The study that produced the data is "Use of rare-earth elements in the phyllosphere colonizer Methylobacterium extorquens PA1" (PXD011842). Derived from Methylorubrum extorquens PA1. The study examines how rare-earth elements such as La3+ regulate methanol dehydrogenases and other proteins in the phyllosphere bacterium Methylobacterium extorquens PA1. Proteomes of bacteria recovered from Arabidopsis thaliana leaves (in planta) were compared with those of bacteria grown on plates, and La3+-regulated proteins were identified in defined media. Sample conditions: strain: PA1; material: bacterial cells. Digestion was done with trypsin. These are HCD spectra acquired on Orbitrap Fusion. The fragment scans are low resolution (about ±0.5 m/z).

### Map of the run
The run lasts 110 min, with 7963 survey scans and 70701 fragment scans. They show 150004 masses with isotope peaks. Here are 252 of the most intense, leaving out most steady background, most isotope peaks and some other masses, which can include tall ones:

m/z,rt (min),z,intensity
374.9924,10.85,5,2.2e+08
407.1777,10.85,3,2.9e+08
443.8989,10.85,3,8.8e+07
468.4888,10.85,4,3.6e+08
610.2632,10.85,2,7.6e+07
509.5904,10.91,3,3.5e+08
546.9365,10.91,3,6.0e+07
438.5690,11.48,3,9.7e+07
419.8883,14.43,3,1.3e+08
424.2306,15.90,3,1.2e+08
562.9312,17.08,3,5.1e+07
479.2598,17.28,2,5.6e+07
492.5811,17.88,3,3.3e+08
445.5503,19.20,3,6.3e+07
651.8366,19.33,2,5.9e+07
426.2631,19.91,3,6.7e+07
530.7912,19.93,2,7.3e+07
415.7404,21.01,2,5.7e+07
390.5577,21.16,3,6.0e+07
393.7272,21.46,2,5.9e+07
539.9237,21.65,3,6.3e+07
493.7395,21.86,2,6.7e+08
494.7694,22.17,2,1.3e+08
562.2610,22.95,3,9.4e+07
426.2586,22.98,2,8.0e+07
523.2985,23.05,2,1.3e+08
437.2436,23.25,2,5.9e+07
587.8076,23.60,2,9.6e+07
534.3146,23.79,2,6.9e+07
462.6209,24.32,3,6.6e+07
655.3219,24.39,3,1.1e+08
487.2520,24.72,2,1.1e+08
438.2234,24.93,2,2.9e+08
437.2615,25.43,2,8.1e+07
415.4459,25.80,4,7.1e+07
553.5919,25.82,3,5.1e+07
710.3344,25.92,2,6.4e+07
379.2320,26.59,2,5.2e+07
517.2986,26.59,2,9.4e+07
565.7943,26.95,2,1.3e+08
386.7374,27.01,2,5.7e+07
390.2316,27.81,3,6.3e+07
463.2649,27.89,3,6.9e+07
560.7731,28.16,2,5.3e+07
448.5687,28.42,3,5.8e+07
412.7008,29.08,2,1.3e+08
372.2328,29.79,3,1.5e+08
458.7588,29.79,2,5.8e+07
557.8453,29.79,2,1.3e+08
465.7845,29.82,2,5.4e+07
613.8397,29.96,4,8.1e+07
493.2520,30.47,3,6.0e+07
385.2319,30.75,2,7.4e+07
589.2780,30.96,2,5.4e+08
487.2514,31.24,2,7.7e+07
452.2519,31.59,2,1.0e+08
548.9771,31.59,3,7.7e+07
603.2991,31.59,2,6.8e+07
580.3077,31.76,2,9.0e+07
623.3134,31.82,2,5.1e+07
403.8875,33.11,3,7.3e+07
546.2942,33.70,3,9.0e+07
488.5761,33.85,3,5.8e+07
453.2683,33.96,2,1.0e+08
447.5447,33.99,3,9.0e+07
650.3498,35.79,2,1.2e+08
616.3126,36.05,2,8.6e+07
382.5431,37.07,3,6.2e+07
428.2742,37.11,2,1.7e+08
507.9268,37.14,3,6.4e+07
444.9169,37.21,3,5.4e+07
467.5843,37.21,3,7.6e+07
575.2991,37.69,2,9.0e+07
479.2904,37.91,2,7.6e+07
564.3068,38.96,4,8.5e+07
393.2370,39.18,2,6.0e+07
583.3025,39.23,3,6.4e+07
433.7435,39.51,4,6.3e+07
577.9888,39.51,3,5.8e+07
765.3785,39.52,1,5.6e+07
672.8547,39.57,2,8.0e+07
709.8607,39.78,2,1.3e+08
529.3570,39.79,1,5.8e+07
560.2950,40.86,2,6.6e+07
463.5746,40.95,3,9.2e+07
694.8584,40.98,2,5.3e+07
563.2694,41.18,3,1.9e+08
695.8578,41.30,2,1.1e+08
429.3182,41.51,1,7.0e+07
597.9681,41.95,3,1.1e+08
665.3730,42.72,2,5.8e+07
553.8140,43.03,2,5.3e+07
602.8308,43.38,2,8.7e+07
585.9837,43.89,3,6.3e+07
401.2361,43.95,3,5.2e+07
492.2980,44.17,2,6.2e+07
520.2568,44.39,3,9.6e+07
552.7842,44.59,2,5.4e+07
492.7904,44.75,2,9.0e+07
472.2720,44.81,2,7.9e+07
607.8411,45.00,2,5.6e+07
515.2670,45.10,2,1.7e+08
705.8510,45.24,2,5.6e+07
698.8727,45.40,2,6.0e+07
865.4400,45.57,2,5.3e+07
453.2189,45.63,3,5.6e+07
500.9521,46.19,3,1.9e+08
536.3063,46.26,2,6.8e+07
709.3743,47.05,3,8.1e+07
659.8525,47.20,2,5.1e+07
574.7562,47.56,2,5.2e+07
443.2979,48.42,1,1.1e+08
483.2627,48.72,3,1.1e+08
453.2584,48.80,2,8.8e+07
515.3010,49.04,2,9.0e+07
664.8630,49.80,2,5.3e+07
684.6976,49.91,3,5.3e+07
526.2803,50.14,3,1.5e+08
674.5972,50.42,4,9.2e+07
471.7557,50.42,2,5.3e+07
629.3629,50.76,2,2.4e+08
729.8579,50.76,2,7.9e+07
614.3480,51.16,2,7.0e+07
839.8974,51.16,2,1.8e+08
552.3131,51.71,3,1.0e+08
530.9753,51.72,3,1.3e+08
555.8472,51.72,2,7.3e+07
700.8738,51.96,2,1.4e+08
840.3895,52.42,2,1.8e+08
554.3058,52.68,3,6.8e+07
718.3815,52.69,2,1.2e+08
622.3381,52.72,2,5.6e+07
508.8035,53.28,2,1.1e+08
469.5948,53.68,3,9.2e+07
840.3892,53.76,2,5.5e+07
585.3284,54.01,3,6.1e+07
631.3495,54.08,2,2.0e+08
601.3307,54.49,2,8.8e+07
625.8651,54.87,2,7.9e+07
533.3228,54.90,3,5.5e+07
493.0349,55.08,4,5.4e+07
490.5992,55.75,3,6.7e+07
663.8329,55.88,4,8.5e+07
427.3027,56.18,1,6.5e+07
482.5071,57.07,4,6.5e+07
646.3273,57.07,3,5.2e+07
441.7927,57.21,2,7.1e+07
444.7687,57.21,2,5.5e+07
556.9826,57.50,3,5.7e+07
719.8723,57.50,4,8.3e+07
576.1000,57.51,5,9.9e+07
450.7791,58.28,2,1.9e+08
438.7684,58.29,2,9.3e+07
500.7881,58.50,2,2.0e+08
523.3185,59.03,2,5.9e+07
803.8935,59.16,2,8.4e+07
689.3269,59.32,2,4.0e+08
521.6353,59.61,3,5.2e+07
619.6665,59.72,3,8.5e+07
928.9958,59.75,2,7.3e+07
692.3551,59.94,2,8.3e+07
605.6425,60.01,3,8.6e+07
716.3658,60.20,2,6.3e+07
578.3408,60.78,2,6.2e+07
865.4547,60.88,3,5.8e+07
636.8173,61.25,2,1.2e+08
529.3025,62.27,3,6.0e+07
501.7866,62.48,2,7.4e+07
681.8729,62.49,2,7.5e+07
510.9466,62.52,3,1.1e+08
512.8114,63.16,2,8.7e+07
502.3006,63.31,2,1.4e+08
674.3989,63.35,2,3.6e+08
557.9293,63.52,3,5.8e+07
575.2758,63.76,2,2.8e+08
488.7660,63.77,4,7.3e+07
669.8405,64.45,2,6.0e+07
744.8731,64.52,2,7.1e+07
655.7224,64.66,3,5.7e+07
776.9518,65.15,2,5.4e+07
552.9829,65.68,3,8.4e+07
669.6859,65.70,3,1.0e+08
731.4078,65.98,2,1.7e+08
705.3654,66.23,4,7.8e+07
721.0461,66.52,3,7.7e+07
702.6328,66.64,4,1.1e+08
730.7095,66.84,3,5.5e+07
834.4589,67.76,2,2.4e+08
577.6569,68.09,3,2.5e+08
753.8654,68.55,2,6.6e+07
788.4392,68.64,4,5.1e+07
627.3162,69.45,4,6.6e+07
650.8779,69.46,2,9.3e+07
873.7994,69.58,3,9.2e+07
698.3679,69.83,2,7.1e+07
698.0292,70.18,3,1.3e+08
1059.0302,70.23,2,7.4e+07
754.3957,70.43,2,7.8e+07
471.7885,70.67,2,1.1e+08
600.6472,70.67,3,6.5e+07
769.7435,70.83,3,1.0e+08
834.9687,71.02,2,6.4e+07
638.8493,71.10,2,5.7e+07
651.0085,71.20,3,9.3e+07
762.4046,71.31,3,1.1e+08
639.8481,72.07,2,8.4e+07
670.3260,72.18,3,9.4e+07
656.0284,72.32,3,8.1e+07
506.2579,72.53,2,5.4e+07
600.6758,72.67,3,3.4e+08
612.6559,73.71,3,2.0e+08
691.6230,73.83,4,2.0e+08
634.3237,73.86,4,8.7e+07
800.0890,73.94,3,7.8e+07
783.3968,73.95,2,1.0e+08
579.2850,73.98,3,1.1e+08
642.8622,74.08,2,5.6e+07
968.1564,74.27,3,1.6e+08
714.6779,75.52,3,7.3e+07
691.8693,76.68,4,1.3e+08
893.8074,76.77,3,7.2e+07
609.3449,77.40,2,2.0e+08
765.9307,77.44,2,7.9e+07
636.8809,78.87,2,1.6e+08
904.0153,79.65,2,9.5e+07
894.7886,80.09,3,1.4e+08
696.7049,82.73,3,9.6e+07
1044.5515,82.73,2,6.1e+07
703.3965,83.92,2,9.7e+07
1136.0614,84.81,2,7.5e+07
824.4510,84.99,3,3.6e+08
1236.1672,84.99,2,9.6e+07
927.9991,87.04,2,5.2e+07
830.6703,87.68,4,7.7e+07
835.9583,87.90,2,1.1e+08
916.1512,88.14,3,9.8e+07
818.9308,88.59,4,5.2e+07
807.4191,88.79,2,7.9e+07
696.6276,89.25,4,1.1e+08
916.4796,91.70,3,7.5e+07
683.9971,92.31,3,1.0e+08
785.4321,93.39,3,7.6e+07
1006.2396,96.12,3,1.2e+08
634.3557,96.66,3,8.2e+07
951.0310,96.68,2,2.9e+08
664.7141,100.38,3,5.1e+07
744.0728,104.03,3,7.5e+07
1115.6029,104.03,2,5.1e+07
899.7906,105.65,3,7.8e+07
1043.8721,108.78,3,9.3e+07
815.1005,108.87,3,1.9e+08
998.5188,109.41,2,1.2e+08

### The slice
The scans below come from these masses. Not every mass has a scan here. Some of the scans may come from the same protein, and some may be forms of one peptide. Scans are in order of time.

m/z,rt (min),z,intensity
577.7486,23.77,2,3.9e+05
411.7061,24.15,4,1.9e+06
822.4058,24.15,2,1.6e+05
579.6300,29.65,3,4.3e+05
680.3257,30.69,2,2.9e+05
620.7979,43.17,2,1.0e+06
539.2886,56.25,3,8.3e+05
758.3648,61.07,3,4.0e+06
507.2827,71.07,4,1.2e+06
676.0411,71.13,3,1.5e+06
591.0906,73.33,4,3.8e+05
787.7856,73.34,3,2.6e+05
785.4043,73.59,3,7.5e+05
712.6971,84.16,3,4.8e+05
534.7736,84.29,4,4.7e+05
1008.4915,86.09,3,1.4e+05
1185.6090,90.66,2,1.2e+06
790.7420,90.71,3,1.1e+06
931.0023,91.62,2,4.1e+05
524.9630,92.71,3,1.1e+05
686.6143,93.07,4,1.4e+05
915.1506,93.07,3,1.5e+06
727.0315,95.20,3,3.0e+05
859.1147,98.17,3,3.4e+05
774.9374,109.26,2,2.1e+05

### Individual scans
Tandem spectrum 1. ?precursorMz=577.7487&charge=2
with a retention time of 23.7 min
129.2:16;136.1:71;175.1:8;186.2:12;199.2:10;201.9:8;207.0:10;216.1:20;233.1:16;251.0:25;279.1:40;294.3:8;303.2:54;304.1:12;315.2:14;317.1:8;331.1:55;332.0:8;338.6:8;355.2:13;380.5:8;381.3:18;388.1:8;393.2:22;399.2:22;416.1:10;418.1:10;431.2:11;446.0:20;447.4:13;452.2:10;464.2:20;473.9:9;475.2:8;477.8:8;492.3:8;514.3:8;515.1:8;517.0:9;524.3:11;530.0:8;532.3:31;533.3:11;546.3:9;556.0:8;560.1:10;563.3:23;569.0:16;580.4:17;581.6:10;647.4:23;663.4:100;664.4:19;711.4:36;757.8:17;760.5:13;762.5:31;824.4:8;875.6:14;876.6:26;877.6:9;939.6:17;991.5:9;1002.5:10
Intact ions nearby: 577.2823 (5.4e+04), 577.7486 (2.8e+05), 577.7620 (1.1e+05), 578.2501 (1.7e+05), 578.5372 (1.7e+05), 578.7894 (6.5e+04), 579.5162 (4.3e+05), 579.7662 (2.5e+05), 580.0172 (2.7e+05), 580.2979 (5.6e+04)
Call: YDNVMNDQR
Assignment confidence: 0.99
Competing matches: none
Fragment annotation: y1 at 175.1 | a2 at 251.0 | b2 at 279.1 | y2 at 303.2 | b3 at 393.2 | y3 at 418.1 | b4-NH3 at 475.2 | b4 at 492.3 | y4-H2O at 514.3 | y4 at 532.3 | y4 iso1 at 533.3 | p-H2O^2 at 569.0 | y5 at 663.4 | y5 iso1 at 664.4 | y6 at 762.5 | y7 at 876.6 | y7 iso1 at 877.6 | y8 at 991.5

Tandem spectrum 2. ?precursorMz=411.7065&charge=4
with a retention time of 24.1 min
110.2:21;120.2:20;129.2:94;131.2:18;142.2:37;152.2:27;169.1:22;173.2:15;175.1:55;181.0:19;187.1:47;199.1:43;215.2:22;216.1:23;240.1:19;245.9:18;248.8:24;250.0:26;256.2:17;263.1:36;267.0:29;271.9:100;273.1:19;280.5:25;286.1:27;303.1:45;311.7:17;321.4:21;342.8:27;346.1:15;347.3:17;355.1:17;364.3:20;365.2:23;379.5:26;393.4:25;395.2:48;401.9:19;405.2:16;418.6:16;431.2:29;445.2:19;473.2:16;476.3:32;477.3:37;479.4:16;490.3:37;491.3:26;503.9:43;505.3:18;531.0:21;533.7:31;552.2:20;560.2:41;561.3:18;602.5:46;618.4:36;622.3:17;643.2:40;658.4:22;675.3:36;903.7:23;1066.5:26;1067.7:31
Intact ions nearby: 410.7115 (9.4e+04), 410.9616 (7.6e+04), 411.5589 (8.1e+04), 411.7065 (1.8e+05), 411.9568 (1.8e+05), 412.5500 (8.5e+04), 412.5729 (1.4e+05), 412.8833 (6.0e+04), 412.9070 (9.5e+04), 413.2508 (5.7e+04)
Call: LTPEHYDLDEKQR
Assignment confidence: 0.99
Competing matches: none
Fragment annotation: y2^2 at 152.2 | y1 at 175.1 | a2 at 187.1 | b2 at 215.2 | y3^2 at 216.1 | y2-NH3 at 286.1 | y2 at 303.1 | y3 at 431.2 | b8-H2O^2 at 476.3 | y11^3 at 477.3 | y8^2 at 533.7 | y4 at 560.2 | y4 iso1 at 561.3 | y9^2 at 602.5 | y5 at 675.3 | y8 at 1066.5

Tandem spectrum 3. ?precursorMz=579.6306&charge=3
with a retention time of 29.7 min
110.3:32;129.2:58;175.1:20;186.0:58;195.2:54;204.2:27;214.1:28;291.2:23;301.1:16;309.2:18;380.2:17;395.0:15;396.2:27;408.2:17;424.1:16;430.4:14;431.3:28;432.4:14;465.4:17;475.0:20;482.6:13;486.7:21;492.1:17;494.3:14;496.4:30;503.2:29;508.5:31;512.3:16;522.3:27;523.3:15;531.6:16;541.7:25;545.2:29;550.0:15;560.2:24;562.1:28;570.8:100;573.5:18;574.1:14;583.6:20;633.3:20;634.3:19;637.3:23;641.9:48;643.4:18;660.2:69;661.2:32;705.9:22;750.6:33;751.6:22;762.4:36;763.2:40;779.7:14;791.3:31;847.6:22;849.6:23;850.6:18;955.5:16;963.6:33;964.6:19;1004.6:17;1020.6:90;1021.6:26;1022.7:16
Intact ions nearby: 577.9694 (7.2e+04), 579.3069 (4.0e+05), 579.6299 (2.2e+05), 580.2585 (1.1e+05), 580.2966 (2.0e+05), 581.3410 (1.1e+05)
Call: NVLKYDNVMNDQRK
Assignment confidence: 0.99
Competing matches: none
Fragment annotation: y1-H2O at 129.2 | a2 at 186.0 | b2 at 214.1 | b3-H2O at 309.2 | y6^2 at 396.2 | b7^2 at 424.1 | y3 at 431.3 | y9^2 at 560.2 | y10^2 at 641.9 | y5 at 660.2 | y5 iso1 at 661.2 | y11^2 at 705.9 | y12^2 at 762.4 | y6 at 791.3 | b7 at 847.6 | y8 at 1004.6

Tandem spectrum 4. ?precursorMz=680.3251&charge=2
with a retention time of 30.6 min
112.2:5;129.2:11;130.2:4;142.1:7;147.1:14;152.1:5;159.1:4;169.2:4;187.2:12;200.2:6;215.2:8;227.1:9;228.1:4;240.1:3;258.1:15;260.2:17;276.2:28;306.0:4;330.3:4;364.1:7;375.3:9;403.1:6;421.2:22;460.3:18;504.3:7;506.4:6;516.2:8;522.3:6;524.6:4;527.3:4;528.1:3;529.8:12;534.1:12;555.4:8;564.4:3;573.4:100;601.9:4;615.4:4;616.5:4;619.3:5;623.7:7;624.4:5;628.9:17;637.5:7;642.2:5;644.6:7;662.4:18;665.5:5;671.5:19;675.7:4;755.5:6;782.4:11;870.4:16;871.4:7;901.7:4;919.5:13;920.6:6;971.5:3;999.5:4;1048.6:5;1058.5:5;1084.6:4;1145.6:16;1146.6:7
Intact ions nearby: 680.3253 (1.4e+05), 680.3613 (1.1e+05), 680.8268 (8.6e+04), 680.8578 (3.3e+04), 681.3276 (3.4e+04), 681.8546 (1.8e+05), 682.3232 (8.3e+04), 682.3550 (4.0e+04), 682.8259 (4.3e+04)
Relative to scan 2, the neutral mass is about 284.16 Da lighter. Shared peaks include that scan's b2. Moved by the same mass, divided by the ion's charge: that scan's y3 to 147.1 (y1 here), y4 to 276.2 (y2 here), y8 to 782.4 (y6 here), y9^2 to 460.3 (y7^2 here).
Call: LTPEHYDLDEK
Assignment confidence: 0.99
Competing matches: none
Fragment annotation: y1-H2O at 129.2 | y1 at 147.1 | a2 at 187.2 | b2 at 215.2 | y2-H2O at 258.1 | y2 at 276.2 | y7^2 at 460.3 | y4 at 504.3 | y9^2 at 573.4 | y5 at 619.3 | p-H2O^2 at 671.5 | y6 at 782.4 | y7 at 919.5 | y7 iso1 at 920.6 | y8 at 1048.6 | b9 at 1084.6 | y9 at 1145.6 | y9 iso1 at 1146.6

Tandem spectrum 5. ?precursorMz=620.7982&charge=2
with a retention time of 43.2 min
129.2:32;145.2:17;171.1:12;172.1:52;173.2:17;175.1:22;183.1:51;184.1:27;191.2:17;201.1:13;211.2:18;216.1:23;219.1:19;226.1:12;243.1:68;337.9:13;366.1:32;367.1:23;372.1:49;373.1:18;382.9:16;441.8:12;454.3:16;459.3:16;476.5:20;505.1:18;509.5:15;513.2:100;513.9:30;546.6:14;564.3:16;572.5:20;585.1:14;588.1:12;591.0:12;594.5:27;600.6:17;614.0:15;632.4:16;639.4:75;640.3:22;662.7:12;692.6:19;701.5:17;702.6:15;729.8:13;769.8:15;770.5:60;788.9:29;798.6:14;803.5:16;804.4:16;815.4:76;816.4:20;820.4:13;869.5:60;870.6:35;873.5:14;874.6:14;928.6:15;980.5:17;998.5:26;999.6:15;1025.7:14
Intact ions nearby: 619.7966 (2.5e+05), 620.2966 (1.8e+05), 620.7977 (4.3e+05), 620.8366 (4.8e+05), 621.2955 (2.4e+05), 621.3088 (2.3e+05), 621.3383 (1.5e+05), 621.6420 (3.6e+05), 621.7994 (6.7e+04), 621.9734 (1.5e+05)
Call: NGAEVMTYVEK
Assignment confidence: 0.99
Competing matches: none
Fragment annotation: y1-H2O at 129.2 | b2 at 172.1 | b3-NH3 at 226.1 | b3 at 243.1 | b4 at 372.1 | b5-NH3 at 454.3 | y5 at 639.4 | y5 iso1 at 640.3 | y6 at 770.5 | y7 at 869.5 | y7 iso1 at 870.6 | y8-H2O at 980.5 | y8 at 998.5 | y8 iso1 at 999.6

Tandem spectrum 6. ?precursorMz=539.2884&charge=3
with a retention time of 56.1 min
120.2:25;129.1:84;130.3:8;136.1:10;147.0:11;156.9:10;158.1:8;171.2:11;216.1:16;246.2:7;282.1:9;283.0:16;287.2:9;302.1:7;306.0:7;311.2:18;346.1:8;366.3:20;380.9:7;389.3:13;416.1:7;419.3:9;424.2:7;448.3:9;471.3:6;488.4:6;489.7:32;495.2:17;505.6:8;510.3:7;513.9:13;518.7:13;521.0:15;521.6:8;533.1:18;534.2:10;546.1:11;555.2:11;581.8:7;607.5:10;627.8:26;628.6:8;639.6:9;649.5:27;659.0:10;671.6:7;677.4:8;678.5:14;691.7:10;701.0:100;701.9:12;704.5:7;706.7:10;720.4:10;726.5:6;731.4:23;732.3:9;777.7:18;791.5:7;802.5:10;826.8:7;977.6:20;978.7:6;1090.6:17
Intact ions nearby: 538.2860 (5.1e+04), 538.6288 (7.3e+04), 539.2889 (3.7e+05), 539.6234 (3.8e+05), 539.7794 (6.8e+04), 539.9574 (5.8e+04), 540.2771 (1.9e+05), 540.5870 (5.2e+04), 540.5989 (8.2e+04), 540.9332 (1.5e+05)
Call: SKFYLSLKDDLMR
Assignment confidence: 0.99
Competing matches: none
Fragment annotation: Imm-F at 120.2 | Imm-Y at 136.1 | b2 at 216.1 | y6^2 at 389.3 | y3 at 419.3 | y8^2 at 489.7 | b9-H2O^2 at 533.1 | y9^2 at 546.1 | y10^2 at 627.8 | b5 at 639.6 | y5 at 649.5 | y11^2 at 701.0 | b6 at 726.5 | y8 at 977.6 | y8 iso1 at 978.7 | y9 at 1090.6

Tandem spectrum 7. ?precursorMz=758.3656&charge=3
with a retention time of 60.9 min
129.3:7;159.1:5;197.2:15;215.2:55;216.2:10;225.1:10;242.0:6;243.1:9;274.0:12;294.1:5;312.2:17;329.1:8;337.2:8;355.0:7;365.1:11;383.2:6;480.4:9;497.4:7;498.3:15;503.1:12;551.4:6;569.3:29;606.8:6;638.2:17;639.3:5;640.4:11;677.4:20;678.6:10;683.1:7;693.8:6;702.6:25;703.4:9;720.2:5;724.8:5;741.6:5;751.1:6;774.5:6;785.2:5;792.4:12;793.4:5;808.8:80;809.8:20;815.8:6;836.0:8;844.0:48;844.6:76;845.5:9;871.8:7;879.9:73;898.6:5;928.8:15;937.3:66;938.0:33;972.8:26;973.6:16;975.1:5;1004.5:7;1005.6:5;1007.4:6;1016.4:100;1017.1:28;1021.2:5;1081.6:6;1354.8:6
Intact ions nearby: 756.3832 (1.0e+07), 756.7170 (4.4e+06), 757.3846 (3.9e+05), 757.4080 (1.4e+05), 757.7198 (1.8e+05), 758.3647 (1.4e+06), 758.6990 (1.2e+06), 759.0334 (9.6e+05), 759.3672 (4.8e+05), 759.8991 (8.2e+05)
Call: ELSADAAVLERNPDDASTWGR
Assignment confidence: 0.99
Competing matches: none
Fragment annotation: Imm-W at 159.1 | a2 at 215.2 | b2-H2O at 225.1 | b2 at 243.1 | b3-H2O at 312.2 | b4-H2O at 383.2 | b5-H2O at 498.3 | y9^2 at 503.1 | b6-H2O or b11-H2O^2 at 569.3 | y11^2 at 638.2 | b7-H2O at 640.4 | y6 at 677.4 | y12^2 at 702.6 | b14^2 at 741.6 | y7-H2O at 774.5 | y7 at 792.4 | y7 iso1 at 793.4 | y14^2 at 808.8 | y15^2 at 844.0 | y16^2 at 879.9 | b18^2 at 928.8 | y17^2 at 937.3 | y18^2 at 972.8 | y9 at 1004.5 | y9 iso1 at 1005.6 | y19^2 at 1016.4

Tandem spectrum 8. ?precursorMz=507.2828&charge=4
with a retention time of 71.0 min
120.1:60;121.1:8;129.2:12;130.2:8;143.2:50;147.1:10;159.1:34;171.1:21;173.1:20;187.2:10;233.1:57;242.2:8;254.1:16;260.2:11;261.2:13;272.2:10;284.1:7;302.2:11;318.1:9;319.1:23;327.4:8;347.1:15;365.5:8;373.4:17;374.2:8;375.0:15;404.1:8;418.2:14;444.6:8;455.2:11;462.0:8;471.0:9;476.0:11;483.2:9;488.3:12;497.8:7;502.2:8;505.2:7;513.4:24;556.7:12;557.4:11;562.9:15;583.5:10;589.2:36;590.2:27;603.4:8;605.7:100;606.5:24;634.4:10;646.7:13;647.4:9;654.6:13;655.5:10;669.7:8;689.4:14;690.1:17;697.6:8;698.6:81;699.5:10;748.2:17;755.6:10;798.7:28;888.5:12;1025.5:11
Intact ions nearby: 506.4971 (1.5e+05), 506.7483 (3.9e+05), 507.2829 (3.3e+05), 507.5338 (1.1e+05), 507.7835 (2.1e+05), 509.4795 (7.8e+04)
Call: FLGLTVGTIVHGLDDGQRK
Assignment confidence: 0.99
Competing matches: none
Fragment annotation: Imm-F at 120.1 | y1-H2O at 129.2 | y1 at 147.1 | a2 at 233.1 | b2 at 261.2 | y5^2 at 302.2 | b3 at 318.1 | y4 at 488.3 | y9^2 at 513.4 | y10^2 at 562.9 | b12-H2O^2 or y17^3 at 589.2 | y5 at 603.4 | y12^2 at 669.7 | y13^2 at 698.6 | y14^2 at 748.2 | y15^2 or b16^2 at 798.7 | y8 at 888.5 | y9 at 1025.5

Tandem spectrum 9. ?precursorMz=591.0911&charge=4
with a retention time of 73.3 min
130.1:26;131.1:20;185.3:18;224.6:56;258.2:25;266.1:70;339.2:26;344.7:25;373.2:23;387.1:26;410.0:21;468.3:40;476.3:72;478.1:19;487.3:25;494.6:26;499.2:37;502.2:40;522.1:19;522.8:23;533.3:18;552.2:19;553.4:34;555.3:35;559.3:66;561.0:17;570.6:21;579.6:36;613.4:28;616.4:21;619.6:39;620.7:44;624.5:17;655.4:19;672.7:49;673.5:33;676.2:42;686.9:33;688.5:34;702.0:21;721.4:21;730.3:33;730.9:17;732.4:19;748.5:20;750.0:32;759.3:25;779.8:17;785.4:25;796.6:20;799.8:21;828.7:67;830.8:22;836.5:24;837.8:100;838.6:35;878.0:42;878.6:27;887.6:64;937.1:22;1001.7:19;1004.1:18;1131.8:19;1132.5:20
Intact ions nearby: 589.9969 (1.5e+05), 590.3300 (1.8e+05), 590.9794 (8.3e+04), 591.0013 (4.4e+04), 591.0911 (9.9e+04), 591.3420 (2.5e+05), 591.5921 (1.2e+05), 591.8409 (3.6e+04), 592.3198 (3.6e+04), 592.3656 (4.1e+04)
Call: HQPILVGTGSIEKSELIGELLK
Assignment confidence: 0.99
Competing matches: none
Fragment annotation: y1-NH3 at 130.1 | b2 at 266.1 | b6^2 at 344.7 | y3 at 373.2 | b4 at 476.3 | y4 at 502.2 | b11^2 at 552.2 | y5 at 559.3 | y6-NH3 at 655.4 | y6 at 672.7 | y12^2 at 686.9 | b6 at 688.5 | y13^2 at 730.3 | y7 at 785.4 | b16-H2O^2 at 836.5 | y16^2 at 837.8 | y9 at 1001.7

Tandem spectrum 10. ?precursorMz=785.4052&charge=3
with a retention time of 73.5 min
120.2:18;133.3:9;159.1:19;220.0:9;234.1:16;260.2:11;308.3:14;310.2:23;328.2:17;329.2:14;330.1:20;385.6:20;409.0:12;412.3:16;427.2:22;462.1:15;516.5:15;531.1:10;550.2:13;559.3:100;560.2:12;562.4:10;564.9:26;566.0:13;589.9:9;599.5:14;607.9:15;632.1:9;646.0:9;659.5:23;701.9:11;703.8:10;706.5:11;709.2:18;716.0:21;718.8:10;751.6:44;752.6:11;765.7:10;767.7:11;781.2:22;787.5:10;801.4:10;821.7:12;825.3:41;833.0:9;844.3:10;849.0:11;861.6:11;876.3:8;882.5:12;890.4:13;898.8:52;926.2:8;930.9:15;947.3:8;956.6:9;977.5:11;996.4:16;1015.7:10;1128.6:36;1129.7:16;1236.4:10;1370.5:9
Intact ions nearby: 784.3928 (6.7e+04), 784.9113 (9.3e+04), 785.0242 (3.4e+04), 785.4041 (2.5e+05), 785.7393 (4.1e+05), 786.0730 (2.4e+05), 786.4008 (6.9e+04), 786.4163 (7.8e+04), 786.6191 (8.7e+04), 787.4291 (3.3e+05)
Call: VHAKPGSAIAGAQEIAFFPPMTGG
Assignment confidence: 0.99
Competing matches: none
Fragment annotation: Imm-F at 120.2 | y2 at 133.3 | y3 at 234.1 | b3 at 308.3 | y5 at 462.1 | b12^2 at 531.1 | y6 at 559.3 | y6 iso1 at 560.2 | a6 at 562.4 | b18^3 at 599.5 | b14^2 or b7-H2O at 659.5 | y7 at 706.5 | b15^2 at 716.0 | b16^2 at 751.6 | b17^2 at 825.3 | b9 at 861.6 | b18^2 at 898.8 | b19^2 at 947.3

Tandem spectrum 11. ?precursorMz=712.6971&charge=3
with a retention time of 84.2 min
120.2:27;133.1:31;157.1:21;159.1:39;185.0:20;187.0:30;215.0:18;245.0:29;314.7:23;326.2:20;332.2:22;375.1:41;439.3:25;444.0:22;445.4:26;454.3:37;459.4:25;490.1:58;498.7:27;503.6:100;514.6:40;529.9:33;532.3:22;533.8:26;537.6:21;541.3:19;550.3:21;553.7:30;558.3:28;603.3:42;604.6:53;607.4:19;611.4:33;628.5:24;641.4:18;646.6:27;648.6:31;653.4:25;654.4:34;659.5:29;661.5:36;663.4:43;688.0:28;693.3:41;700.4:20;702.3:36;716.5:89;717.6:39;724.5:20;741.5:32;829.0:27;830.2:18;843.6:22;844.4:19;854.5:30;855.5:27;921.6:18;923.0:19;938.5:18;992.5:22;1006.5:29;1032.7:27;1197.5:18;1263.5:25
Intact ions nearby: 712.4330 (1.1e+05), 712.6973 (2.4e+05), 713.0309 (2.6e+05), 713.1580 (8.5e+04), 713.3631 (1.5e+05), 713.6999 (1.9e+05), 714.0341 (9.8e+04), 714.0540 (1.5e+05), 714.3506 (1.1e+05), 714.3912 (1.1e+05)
Call: GHHFAIVDEVDSILIDEAR
Assignment confidence: 0.99
Competing matches: none
Fragment annotation: Imm-F at 120.2 | y1-H2O at 157.1 | b3 or b6^2 at 332.2 | y3 at 375.1 | b8^2 at 439.3 | y4 at 490.1 | b9^2 at 503.6 | b5-H2O at 532.3 | b5 at 550.3 | b10^2 at 553.7 | y5 at 603.3 | b12^2 at 654.4 | b6 at 663.4 | y12^2 at 688.0 | y6 at 716.5 | y6 iso1 at 717.6 | b9 at 1006.5

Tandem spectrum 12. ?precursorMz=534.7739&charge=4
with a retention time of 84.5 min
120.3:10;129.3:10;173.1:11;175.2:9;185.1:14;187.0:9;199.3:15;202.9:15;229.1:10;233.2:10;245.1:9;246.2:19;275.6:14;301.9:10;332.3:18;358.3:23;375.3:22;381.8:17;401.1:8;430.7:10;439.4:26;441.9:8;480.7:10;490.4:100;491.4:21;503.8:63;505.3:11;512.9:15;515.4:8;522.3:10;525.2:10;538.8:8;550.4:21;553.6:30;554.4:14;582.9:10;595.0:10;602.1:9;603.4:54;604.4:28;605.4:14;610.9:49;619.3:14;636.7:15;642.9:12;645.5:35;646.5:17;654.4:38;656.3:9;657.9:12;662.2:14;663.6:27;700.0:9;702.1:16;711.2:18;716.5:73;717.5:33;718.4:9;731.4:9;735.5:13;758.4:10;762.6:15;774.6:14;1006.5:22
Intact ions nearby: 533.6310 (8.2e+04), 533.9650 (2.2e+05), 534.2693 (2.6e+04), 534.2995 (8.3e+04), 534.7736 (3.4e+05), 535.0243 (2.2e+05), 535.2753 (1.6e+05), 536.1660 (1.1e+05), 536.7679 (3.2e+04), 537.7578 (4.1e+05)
The same neutral mass as scan 11, in a different charge state and at about the same time. Shared peaks include that scan's b9, b9^2, b10^2, b12^2, y3, y4, y5 and y6.
Call: GHHFAIVDEVDSILIDEAR
Assignment confidence: 0.99
Competing matches: none
Fragment annotation: Imm-F at 120.3 | y1 at 175.2 | b3 or b6^2 at 332.3 | y3-NH3 at 358.3 | y3 at 375.3 | b7^2 at 381.8 | b8^2 at 439.4 | y4 at 490.4 | y4 iso1 at 491.4 | b9^2 at 503.8 | b5 at 550.4 | b10^2 at 553.6 | y5 at 603.4 | y5 iso1 at 604.4 | b11^2 at 610.9 | b12-H2O^2 or b6-H2O at 645.5 | b12^2 at 654.4 | b6 at 663.6 | b13-H2O^2 at 702.1 | b13^2 at 711.2 | y6 at 716.5 | y6 iso1 at 717.5 | b7 at 762.6 | b9 at 1006.5

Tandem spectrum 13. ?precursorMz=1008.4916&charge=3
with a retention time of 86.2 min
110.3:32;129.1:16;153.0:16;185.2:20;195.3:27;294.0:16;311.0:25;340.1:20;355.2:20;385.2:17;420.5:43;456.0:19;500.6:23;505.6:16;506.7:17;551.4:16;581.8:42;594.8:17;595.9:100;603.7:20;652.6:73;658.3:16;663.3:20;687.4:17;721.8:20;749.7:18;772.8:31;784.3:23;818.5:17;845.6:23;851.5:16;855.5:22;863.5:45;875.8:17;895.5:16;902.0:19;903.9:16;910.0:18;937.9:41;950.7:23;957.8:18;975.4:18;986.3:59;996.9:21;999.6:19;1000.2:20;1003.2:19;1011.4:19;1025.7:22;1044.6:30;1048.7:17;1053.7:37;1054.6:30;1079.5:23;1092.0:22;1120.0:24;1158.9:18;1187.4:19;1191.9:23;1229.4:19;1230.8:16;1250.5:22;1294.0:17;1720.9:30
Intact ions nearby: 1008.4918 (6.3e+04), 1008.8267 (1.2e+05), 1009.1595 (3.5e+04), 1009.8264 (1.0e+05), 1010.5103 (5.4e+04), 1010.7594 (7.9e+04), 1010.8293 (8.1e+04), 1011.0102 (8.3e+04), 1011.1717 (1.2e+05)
Call: HGVIDDFVAVHIPENAYAEQWDAEGLK
Assignment confidence: 0.75
Competing matches: none
Fragment annotation: Imm-H at 110.3 | y1-H2O at 129.1 | b2 at 195.3 | b11^2 at 595.9 | b12^2 at 652.6 | b7 at 784.3 | y7 at 818.5 | a8 at 855.5 | b18^2 at 975.4 | y17^2 at 986.3 | a10 at 1025.7 | b10 at 1053.7 | b10 iso1 at 1054.6 | y15 at 1720.9

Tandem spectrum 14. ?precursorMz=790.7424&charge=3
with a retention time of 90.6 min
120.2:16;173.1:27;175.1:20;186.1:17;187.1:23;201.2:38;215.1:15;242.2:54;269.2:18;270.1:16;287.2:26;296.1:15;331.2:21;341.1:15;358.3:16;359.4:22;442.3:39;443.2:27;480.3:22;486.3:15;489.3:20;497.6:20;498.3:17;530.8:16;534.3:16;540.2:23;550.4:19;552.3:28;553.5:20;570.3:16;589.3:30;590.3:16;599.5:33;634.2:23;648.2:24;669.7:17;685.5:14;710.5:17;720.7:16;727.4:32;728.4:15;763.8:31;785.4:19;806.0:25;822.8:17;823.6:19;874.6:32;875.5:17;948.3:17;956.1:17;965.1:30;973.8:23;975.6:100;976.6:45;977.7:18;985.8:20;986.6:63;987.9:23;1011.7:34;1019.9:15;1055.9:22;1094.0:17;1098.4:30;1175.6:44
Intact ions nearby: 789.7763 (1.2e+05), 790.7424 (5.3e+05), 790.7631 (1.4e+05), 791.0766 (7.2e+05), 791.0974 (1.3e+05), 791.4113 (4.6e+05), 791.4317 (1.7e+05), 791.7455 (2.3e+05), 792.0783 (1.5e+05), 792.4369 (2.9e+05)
Call: VTIQPENQTLASITFQNYFR
Assignment confidence: 0.90
Competing matches: none
Fragment annotation: Imm-F at 120.2 | a2 at 173.1 | y1 at 175.1 | b2 at 201.2 | b4 at 442.3 | y4 at 599.5 | y5-NH3 at 710.5 | y5 at 727.4 | y5 iso1 at 728.4 | b15^2 at 822.8 | y6 at 874.6 | y6 iso1 at 875.5 | y16^2 at 965.1 | y7 at 975.6 | y7 iso1 at 976.6 | b9 at 1011.7 | b19^2 at 1098.4 | y9 at 1175.6

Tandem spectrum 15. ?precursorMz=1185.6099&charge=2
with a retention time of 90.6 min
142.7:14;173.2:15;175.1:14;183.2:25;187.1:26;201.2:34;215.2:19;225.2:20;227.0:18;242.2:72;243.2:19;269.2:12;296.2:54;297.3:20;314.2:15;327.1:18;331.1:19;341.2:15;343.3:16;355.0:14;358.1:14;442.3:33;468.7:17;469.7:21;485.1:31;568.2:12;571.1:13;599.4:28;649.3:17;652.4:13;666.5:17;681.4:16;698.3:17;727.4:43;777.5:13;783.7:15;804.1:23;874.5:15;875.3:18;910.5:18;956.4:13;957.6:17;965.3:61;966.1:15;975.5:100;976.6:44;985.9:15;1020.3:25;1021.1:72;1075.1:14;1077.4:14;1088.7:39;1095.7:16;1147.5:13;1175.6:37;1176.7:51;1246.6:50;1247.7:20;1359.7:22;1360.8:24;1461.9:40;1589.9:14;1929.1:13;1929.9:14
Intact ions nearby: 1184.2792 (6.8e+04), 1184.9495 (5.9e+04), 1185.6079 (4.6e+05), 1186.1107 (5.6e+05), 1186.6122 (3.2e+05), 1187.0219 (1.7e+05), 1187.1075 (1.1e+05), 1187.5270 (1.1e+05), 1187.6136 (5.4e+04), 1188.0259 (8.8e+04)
The same neutral mass as scan 14, in a different charge state and at about the same time. Shared peaks include that scan's b4, y1, y4, y5, y6, y7, y9 and y16^2.
Call: VTIQPENQTLASITFQNYFR
Assignment confidence: 0.99
Competing matches: none
Fragment annotation: a2 at 173.2 | y1 at 175.1 | b2-H2O at 183.2 | b2 at 201.2 | b3-H2O at 296.2 | b3 at 314.2 | b4 at 442.3 | y4 at 599.4 | y5 at 727.4 | y6 at 874.5 | b8 at 910.5 | y7-H2O at 957.6 | y16^2 at 965.3 | y7 at 975.5 | y7 iso1 at 976.6 | y17-H2O^2 at 1020.3 | y8 at 1088.7 | y9 at 1175.6 | p-H2O^2 at 1176.7 | y10 at 1246.6 | y10 iso1 at 1247.7 | y11 at 1359.7 | y16 at 1929.1 | y16 iso1 at 1929.9

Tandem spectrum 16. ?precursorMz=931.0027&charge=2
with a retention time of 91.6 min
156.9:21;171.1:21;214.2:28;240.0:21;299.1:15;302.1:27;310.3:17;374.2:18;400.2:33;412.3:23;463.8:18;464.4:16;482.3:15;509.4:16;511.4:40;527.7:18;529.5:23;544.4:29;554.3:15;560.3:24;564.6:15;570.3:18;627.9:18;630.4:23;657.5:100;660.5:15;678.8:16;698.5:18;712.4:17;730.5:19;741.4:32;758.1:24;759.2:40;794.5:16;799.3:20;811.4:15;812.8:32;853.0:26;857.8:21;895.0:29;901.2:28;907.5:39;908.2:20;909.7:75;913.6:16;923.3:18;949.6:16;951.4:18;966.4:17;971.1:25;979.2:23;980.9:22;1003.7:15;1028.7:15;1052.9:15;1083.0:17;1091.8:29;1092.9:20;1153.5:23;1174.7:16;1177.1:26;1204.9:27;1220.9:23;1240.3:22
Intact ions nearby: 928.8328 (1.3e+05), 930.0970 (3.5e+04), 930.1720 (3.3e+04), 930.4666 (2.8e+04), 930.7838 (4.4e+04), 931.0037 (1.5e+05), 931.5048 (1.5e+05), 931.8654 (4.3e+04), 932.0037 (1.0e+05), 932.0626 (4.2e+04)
Call: [Carbamyl]-LGLEQGEAIIHPWINK
Assignment confidence: 0.85
Competing matches: none
Fragment annotation: b2 at 214.2 | y3 at 374.2 | y4 at 560.3 | y5 at 657.5 | y13-H2O^2 at 759.2 | y6 at 794.5 | y7 at 907.5 | y8-NH3 at 1003.7 | y9 at 1091.8 | y9 iso1 at 1092.9 | b11 at 1204.9 | y10 at 1220.9

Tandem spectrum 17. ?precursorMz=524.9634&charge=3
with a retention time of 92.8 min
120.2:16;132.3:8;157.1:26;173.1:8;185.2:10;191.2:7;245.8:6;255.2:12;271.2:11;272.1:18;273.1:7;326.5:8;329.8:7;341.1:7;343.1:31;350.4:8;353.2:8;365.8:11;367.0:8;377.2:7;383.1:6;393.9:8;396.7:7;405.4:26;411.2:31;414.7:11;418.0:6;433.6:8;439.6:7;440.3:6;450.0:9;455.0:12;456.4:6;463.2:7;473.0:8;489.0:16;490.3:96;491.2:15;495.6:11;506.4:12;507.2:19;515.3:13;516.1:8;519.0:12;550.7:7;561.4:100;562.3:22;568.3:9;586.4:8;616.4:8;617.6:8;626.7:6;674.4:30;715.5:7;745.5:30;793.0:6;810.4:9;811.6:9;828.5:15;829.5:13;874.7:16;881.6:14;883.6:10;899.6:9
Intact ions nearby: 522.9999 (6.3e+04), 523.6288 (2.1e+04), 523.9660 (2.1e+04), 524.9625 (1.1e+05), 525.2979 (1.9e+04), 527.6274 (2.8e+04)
Call: LASNSLLEALAFAPR
Assignment confidence: 0.99
Competing matches: none
Fragment annotation: Imm-F at 120.2 | a2 or y1-H2O at 157.1 | b2 at 185.2 | y4^2 at 245.8 | y2-NH3 or b3-NH3 at 255.2 | y2 or b3 at 272.1 | y3 at 343.1 | b7^2 at 350.4 | b8^2 at 414.7 | b5-NH3 at 456.4 | y4 at 490.3 | y4 iso1 at 491.2 | b10^2 at 507.2 | p-H2O^3 at 519.0 | y10^2 at 550.7 | y5 at 561.4 | y5 iso1 at 562.3 | b6-H2O at 568.3 | b6 at 586.4 | y6 at 674.4 | y7 at 745.5 | b8-H2O at 810.4 | b8 at 828.5 | y8 at 874.7 | b9 at 899.6

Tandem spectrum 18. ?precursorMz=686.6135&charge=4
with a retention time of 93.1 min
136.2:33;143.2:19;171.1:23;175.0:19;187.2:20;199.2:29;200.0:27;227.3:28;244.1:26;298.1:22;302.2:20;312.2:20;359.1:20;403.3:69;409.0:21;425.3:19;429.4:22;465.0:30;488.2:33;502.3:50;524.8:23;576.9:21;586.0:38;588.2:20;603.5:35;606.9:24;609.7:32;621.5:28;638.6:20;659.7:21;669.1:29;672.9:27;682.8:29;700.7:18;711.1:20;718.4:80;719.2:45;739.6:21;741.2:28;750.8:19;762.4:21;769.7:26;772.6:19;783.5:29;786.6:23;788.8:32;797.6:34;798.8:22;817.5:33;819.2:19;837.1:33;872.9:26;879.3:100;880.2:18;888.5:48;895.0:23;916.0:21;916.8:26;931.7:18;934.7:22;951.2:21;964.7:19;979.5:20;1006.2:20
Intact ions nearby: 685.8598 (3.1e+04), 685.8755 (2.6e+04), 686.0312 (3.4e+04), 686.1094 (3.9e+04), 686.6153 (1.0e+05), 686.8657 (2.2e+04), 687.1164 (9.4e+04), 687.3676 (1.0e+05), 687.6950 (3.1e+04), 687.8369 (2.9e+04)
Call: TPLIISGPVDDRSELYVAVDTVMPR
Assignment confidence: 0.99
Competing matches: none
Fragment annotation: Imm-Y at 136.2 | y1 at 175.0 | b2 at 199.2 | y5^2 at 302.2 | b3 at 312.2 | y3 at 403.3 | b4 at 425.3 | y4 at 502.3 | y5 at 603.5 | y6 at 718.4 | y6 iso1 at 719.2 | b14^2 at 741.2 | b15^2 at 797.6 | y7 at 817.5 | b16^2 at 879.3 | y8 at 888.5

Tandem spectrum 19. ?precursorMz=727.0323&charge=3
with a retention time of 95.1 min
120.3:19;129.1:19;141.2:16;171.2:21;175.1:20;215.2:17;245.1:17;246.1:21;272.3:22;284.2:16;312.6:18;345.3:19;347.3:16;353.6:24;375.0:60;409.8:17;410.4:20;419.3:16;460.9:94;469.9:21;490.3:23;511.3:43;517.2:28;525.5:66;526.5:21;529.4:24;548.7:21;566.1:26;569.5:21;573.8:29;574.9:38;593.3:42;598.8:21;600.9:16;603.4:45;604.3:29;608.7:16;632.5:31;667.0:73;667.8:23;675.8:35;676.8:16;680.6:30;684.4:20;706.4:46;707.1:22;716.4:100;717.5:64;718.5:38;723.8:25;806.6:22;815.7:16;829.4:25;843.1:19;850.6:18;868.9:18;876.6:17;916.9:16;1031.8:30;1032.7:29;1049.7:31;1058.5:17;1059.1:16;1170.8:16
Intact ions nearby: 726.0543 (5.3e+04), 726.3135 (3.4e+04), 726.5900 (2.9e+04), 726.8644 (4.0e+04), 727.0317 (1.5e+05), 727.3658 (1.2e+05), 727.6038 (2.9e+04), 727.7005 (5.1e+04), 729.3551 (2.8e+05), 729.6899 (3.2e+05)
Against scan 11, this peptide measures about 43.01 Da heavier. The peaks in common include scan 11's y4, y5 and y6. Moved by the same mass, divided by the ion's charge: scan 11's b5 to 593.3, b6 to 706.4, b8^2 to 460.9, b9 to 1049.7, b9^2 to 525.5.
Call: [Carbamyl]-GHHFAIVDEVDSILIDEAR
Assignment confidence: 0.60
Competing matches: none
Fragment annotation: Imm-F at 120.3 | y1 at 175.1 | y2 at 246.1 | a3 at 347.3 | b6^2 at 353.6 | y3 or b3 at 375.0 | b8^2 at 460.9 | y4 at 490.3 | b9^2 at 525.5 | y10^2 or b10-H2O^2 at 566.1 | b10^2 at 574.9 | b5 at 593.3 | y5 at 603.4 | b11^2 at 632.5 | b12-H2O^2 at 667.0 | b12^2 at 675.8 | b6 at 706.4 | y6 at 716.4 | y7 or y15^2 at 829.4 | b9 at 1049.7

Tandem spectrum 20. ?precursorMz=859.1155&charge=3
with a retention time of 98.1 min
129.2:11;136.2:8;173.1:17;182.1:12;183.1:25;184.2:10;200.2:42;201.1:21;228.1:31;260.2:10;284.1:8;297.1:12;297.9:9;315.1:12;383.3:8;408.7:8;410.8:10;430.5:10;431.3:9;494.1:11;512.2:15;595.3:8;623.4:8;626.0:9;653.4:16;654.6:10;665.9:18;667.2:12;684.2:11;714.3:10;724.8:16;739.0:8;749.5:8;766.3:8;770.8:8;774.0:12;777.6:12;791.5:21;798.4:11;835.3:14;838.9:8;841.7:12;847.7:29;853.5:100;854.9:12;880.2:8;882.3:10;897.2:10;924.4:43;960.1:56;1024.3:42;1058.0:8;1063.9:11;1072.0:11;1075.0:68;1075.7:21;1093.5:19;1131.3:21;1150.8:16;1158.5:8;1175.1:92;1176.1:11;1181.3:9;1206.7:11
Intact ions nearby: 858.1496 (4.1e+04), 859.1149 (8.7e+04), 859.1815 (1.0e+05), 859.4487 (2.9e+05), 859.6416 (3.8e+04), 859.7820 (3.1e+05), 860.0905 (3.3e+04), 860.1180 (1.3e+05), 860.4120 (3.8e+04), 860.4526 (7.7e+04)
Call: QVSLTEAGNEFIEEELRAEGILK
Assignment confidence: 0.90
Competing matches: none
Fragment annotation: y1-H2O at 129.2 | a2 at 200.2 | b2 at 228.1 | y2 at 260.2 | b3-H2O at 297.1 | b3 at 315.1 | y4 at 430.5 | b5-NH3 at 512.2 | y13^2 at 774.0 | b15^2 or y14^2 at 838.9 | p-H2O^3 at 853.5 | y16^2 at 924.4 | y18^2 at 1024.3 | y19^2 at 1075.0 | y20^2 at 1131.3

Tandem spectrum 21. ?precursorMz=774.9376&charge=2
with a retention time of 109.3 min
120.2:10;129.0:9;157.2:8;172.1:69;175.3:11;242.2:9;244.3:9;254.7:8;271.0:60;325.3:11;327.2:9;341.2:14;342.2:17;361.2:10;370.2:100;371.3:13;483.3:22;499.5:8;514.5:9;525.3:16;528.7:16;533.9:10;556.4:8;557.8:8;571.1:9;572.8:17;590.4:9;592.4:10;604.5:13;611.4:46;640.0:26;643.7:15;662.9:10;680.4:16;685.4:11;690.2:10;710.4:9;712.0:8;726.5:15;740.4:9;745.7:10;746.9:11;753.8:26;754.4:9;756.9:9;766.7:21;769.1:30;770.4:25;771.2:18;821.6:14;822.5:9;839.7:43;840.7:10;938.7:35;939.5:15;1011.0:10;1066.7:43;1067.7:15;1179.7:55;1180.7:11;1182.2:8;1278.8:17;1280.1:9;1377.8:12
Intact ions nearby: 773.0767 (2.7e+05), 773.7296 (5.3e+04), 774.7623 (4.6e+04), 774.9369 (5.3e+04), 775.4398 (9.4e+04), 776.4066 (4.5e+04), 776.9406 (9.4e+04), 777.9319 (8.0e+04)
Call: [Carbamyl]-QVVLQVLDHLWR
Assignment confidence: 0.90
Competing matches: none
Fragment annotation: y1-H2O at 157.2 | b1 at 172.1 | y1 at 175.3 | b2 at 271.0 | y2 at 361.2 | b3 at 370.2 | b3 iso1 at 371.3 | b4 at 483.3 | y8^2 at 533.9 | y9^2 at 590.4 | y4 or b5 at 611.4 | y10^2 at 640.0 | b6 at 710.4 | y5 at 726.5 | y6 at 839.7 | y6 iso1 at 840.7 | y7 at 938.7 | y7 iso1 at 939.5 | y8 at 1066.7 | y8 iso1 at 1067.7 | y9 at 1179.7 | y9 iso1 at 1180.7 | y10 at 1278.8 | y11 at 1377.8

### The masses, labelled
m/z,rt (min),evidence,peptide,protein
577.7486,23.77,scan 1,YDNVMNDQR,secA
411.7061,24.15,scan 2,LTPEHYDLDEKQR,secA
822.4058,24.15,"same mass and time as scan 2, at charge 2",LTPEHYDLDEKQR,secA
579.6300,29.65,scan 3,NVLKYDNVMNDQRK,secA
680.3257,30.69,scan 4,LTPEHYDLDEK,secA
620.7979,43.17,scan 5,NGAEVMTYVEK,secA
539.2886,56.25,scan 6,SKFYLSLKDDLMR,secA
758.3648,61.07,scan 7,ELSADAAVLERNPDDASTWGR,secA
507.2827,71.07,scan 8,FLGLTVGTIVHGLDDGQRK,secA
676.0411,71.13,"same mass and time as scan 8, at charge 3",FLGLTVGTIVHGLDDGQRK,secA
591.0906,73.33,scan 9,HQPILVGTGSIEKSELIGELLK,secA
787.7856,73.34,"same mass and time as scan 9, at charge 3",HQPILVGTGSIEKSELIGELLK,secA
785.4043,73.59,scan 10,VHAKPGSAIAGAQEIAFFPPMTGG,moaD
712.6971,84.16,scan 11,GHHFAIVDEVDSILIDEAR,secA
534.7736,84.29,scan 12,GHHFAIVDEVDSILIDEAR,secA
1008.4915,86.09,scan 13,HGVIDDFVAVHIPENAYAEQWDAEGLK (uncertain),"secA, if the peptide is right"
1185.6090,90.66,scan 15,VTIQPENQTLASITFQNYFR,secA
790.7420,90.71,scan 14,VTIQPENQTLASITFQNYFR,secA
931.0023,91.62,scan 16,[Carbamyl]-LGLEQGEAIIHPWINK,secA
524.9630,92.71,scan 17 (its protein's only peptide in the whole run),LASNSLLEALAFAPR,L-aspartate oxidase (A0AAX3W974) (rests on one peptide)
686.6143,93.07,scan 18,TPLIISGPVDDRSELYVAVDTVMPR,secA
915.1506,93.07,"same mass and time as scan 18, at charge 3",TPLIISGPVDDRSELYVAVDTVMPR,secA
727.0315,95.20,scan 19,[Carbamyl]-GHHFAIVDEVDSILIDEAR (uncertain),"secA, if the peptide is right"
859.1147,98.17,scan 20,QVSLTEAGNEFIEEELRAEGILK,secA
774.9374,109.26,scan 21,[Carbamyl]-QVVLQVLDHLWR,secA

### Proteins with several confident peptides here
- Scans 1, 2, 3, 4, 5, 6, 7, 8, 9, 11, 12, 14, 15, 16, 18, 20 and 21: 15 peptides of Protein translocase subunit SecA (secA, B7KUB4, Methylorubrum extorquens). These scans cover residues 149-167, 202-281, 350-369, 436-457, 617-629, 643-658, 677-690, 786-808 and 924-944 of its 970 residues. Scans 13 and 19 may belong here too.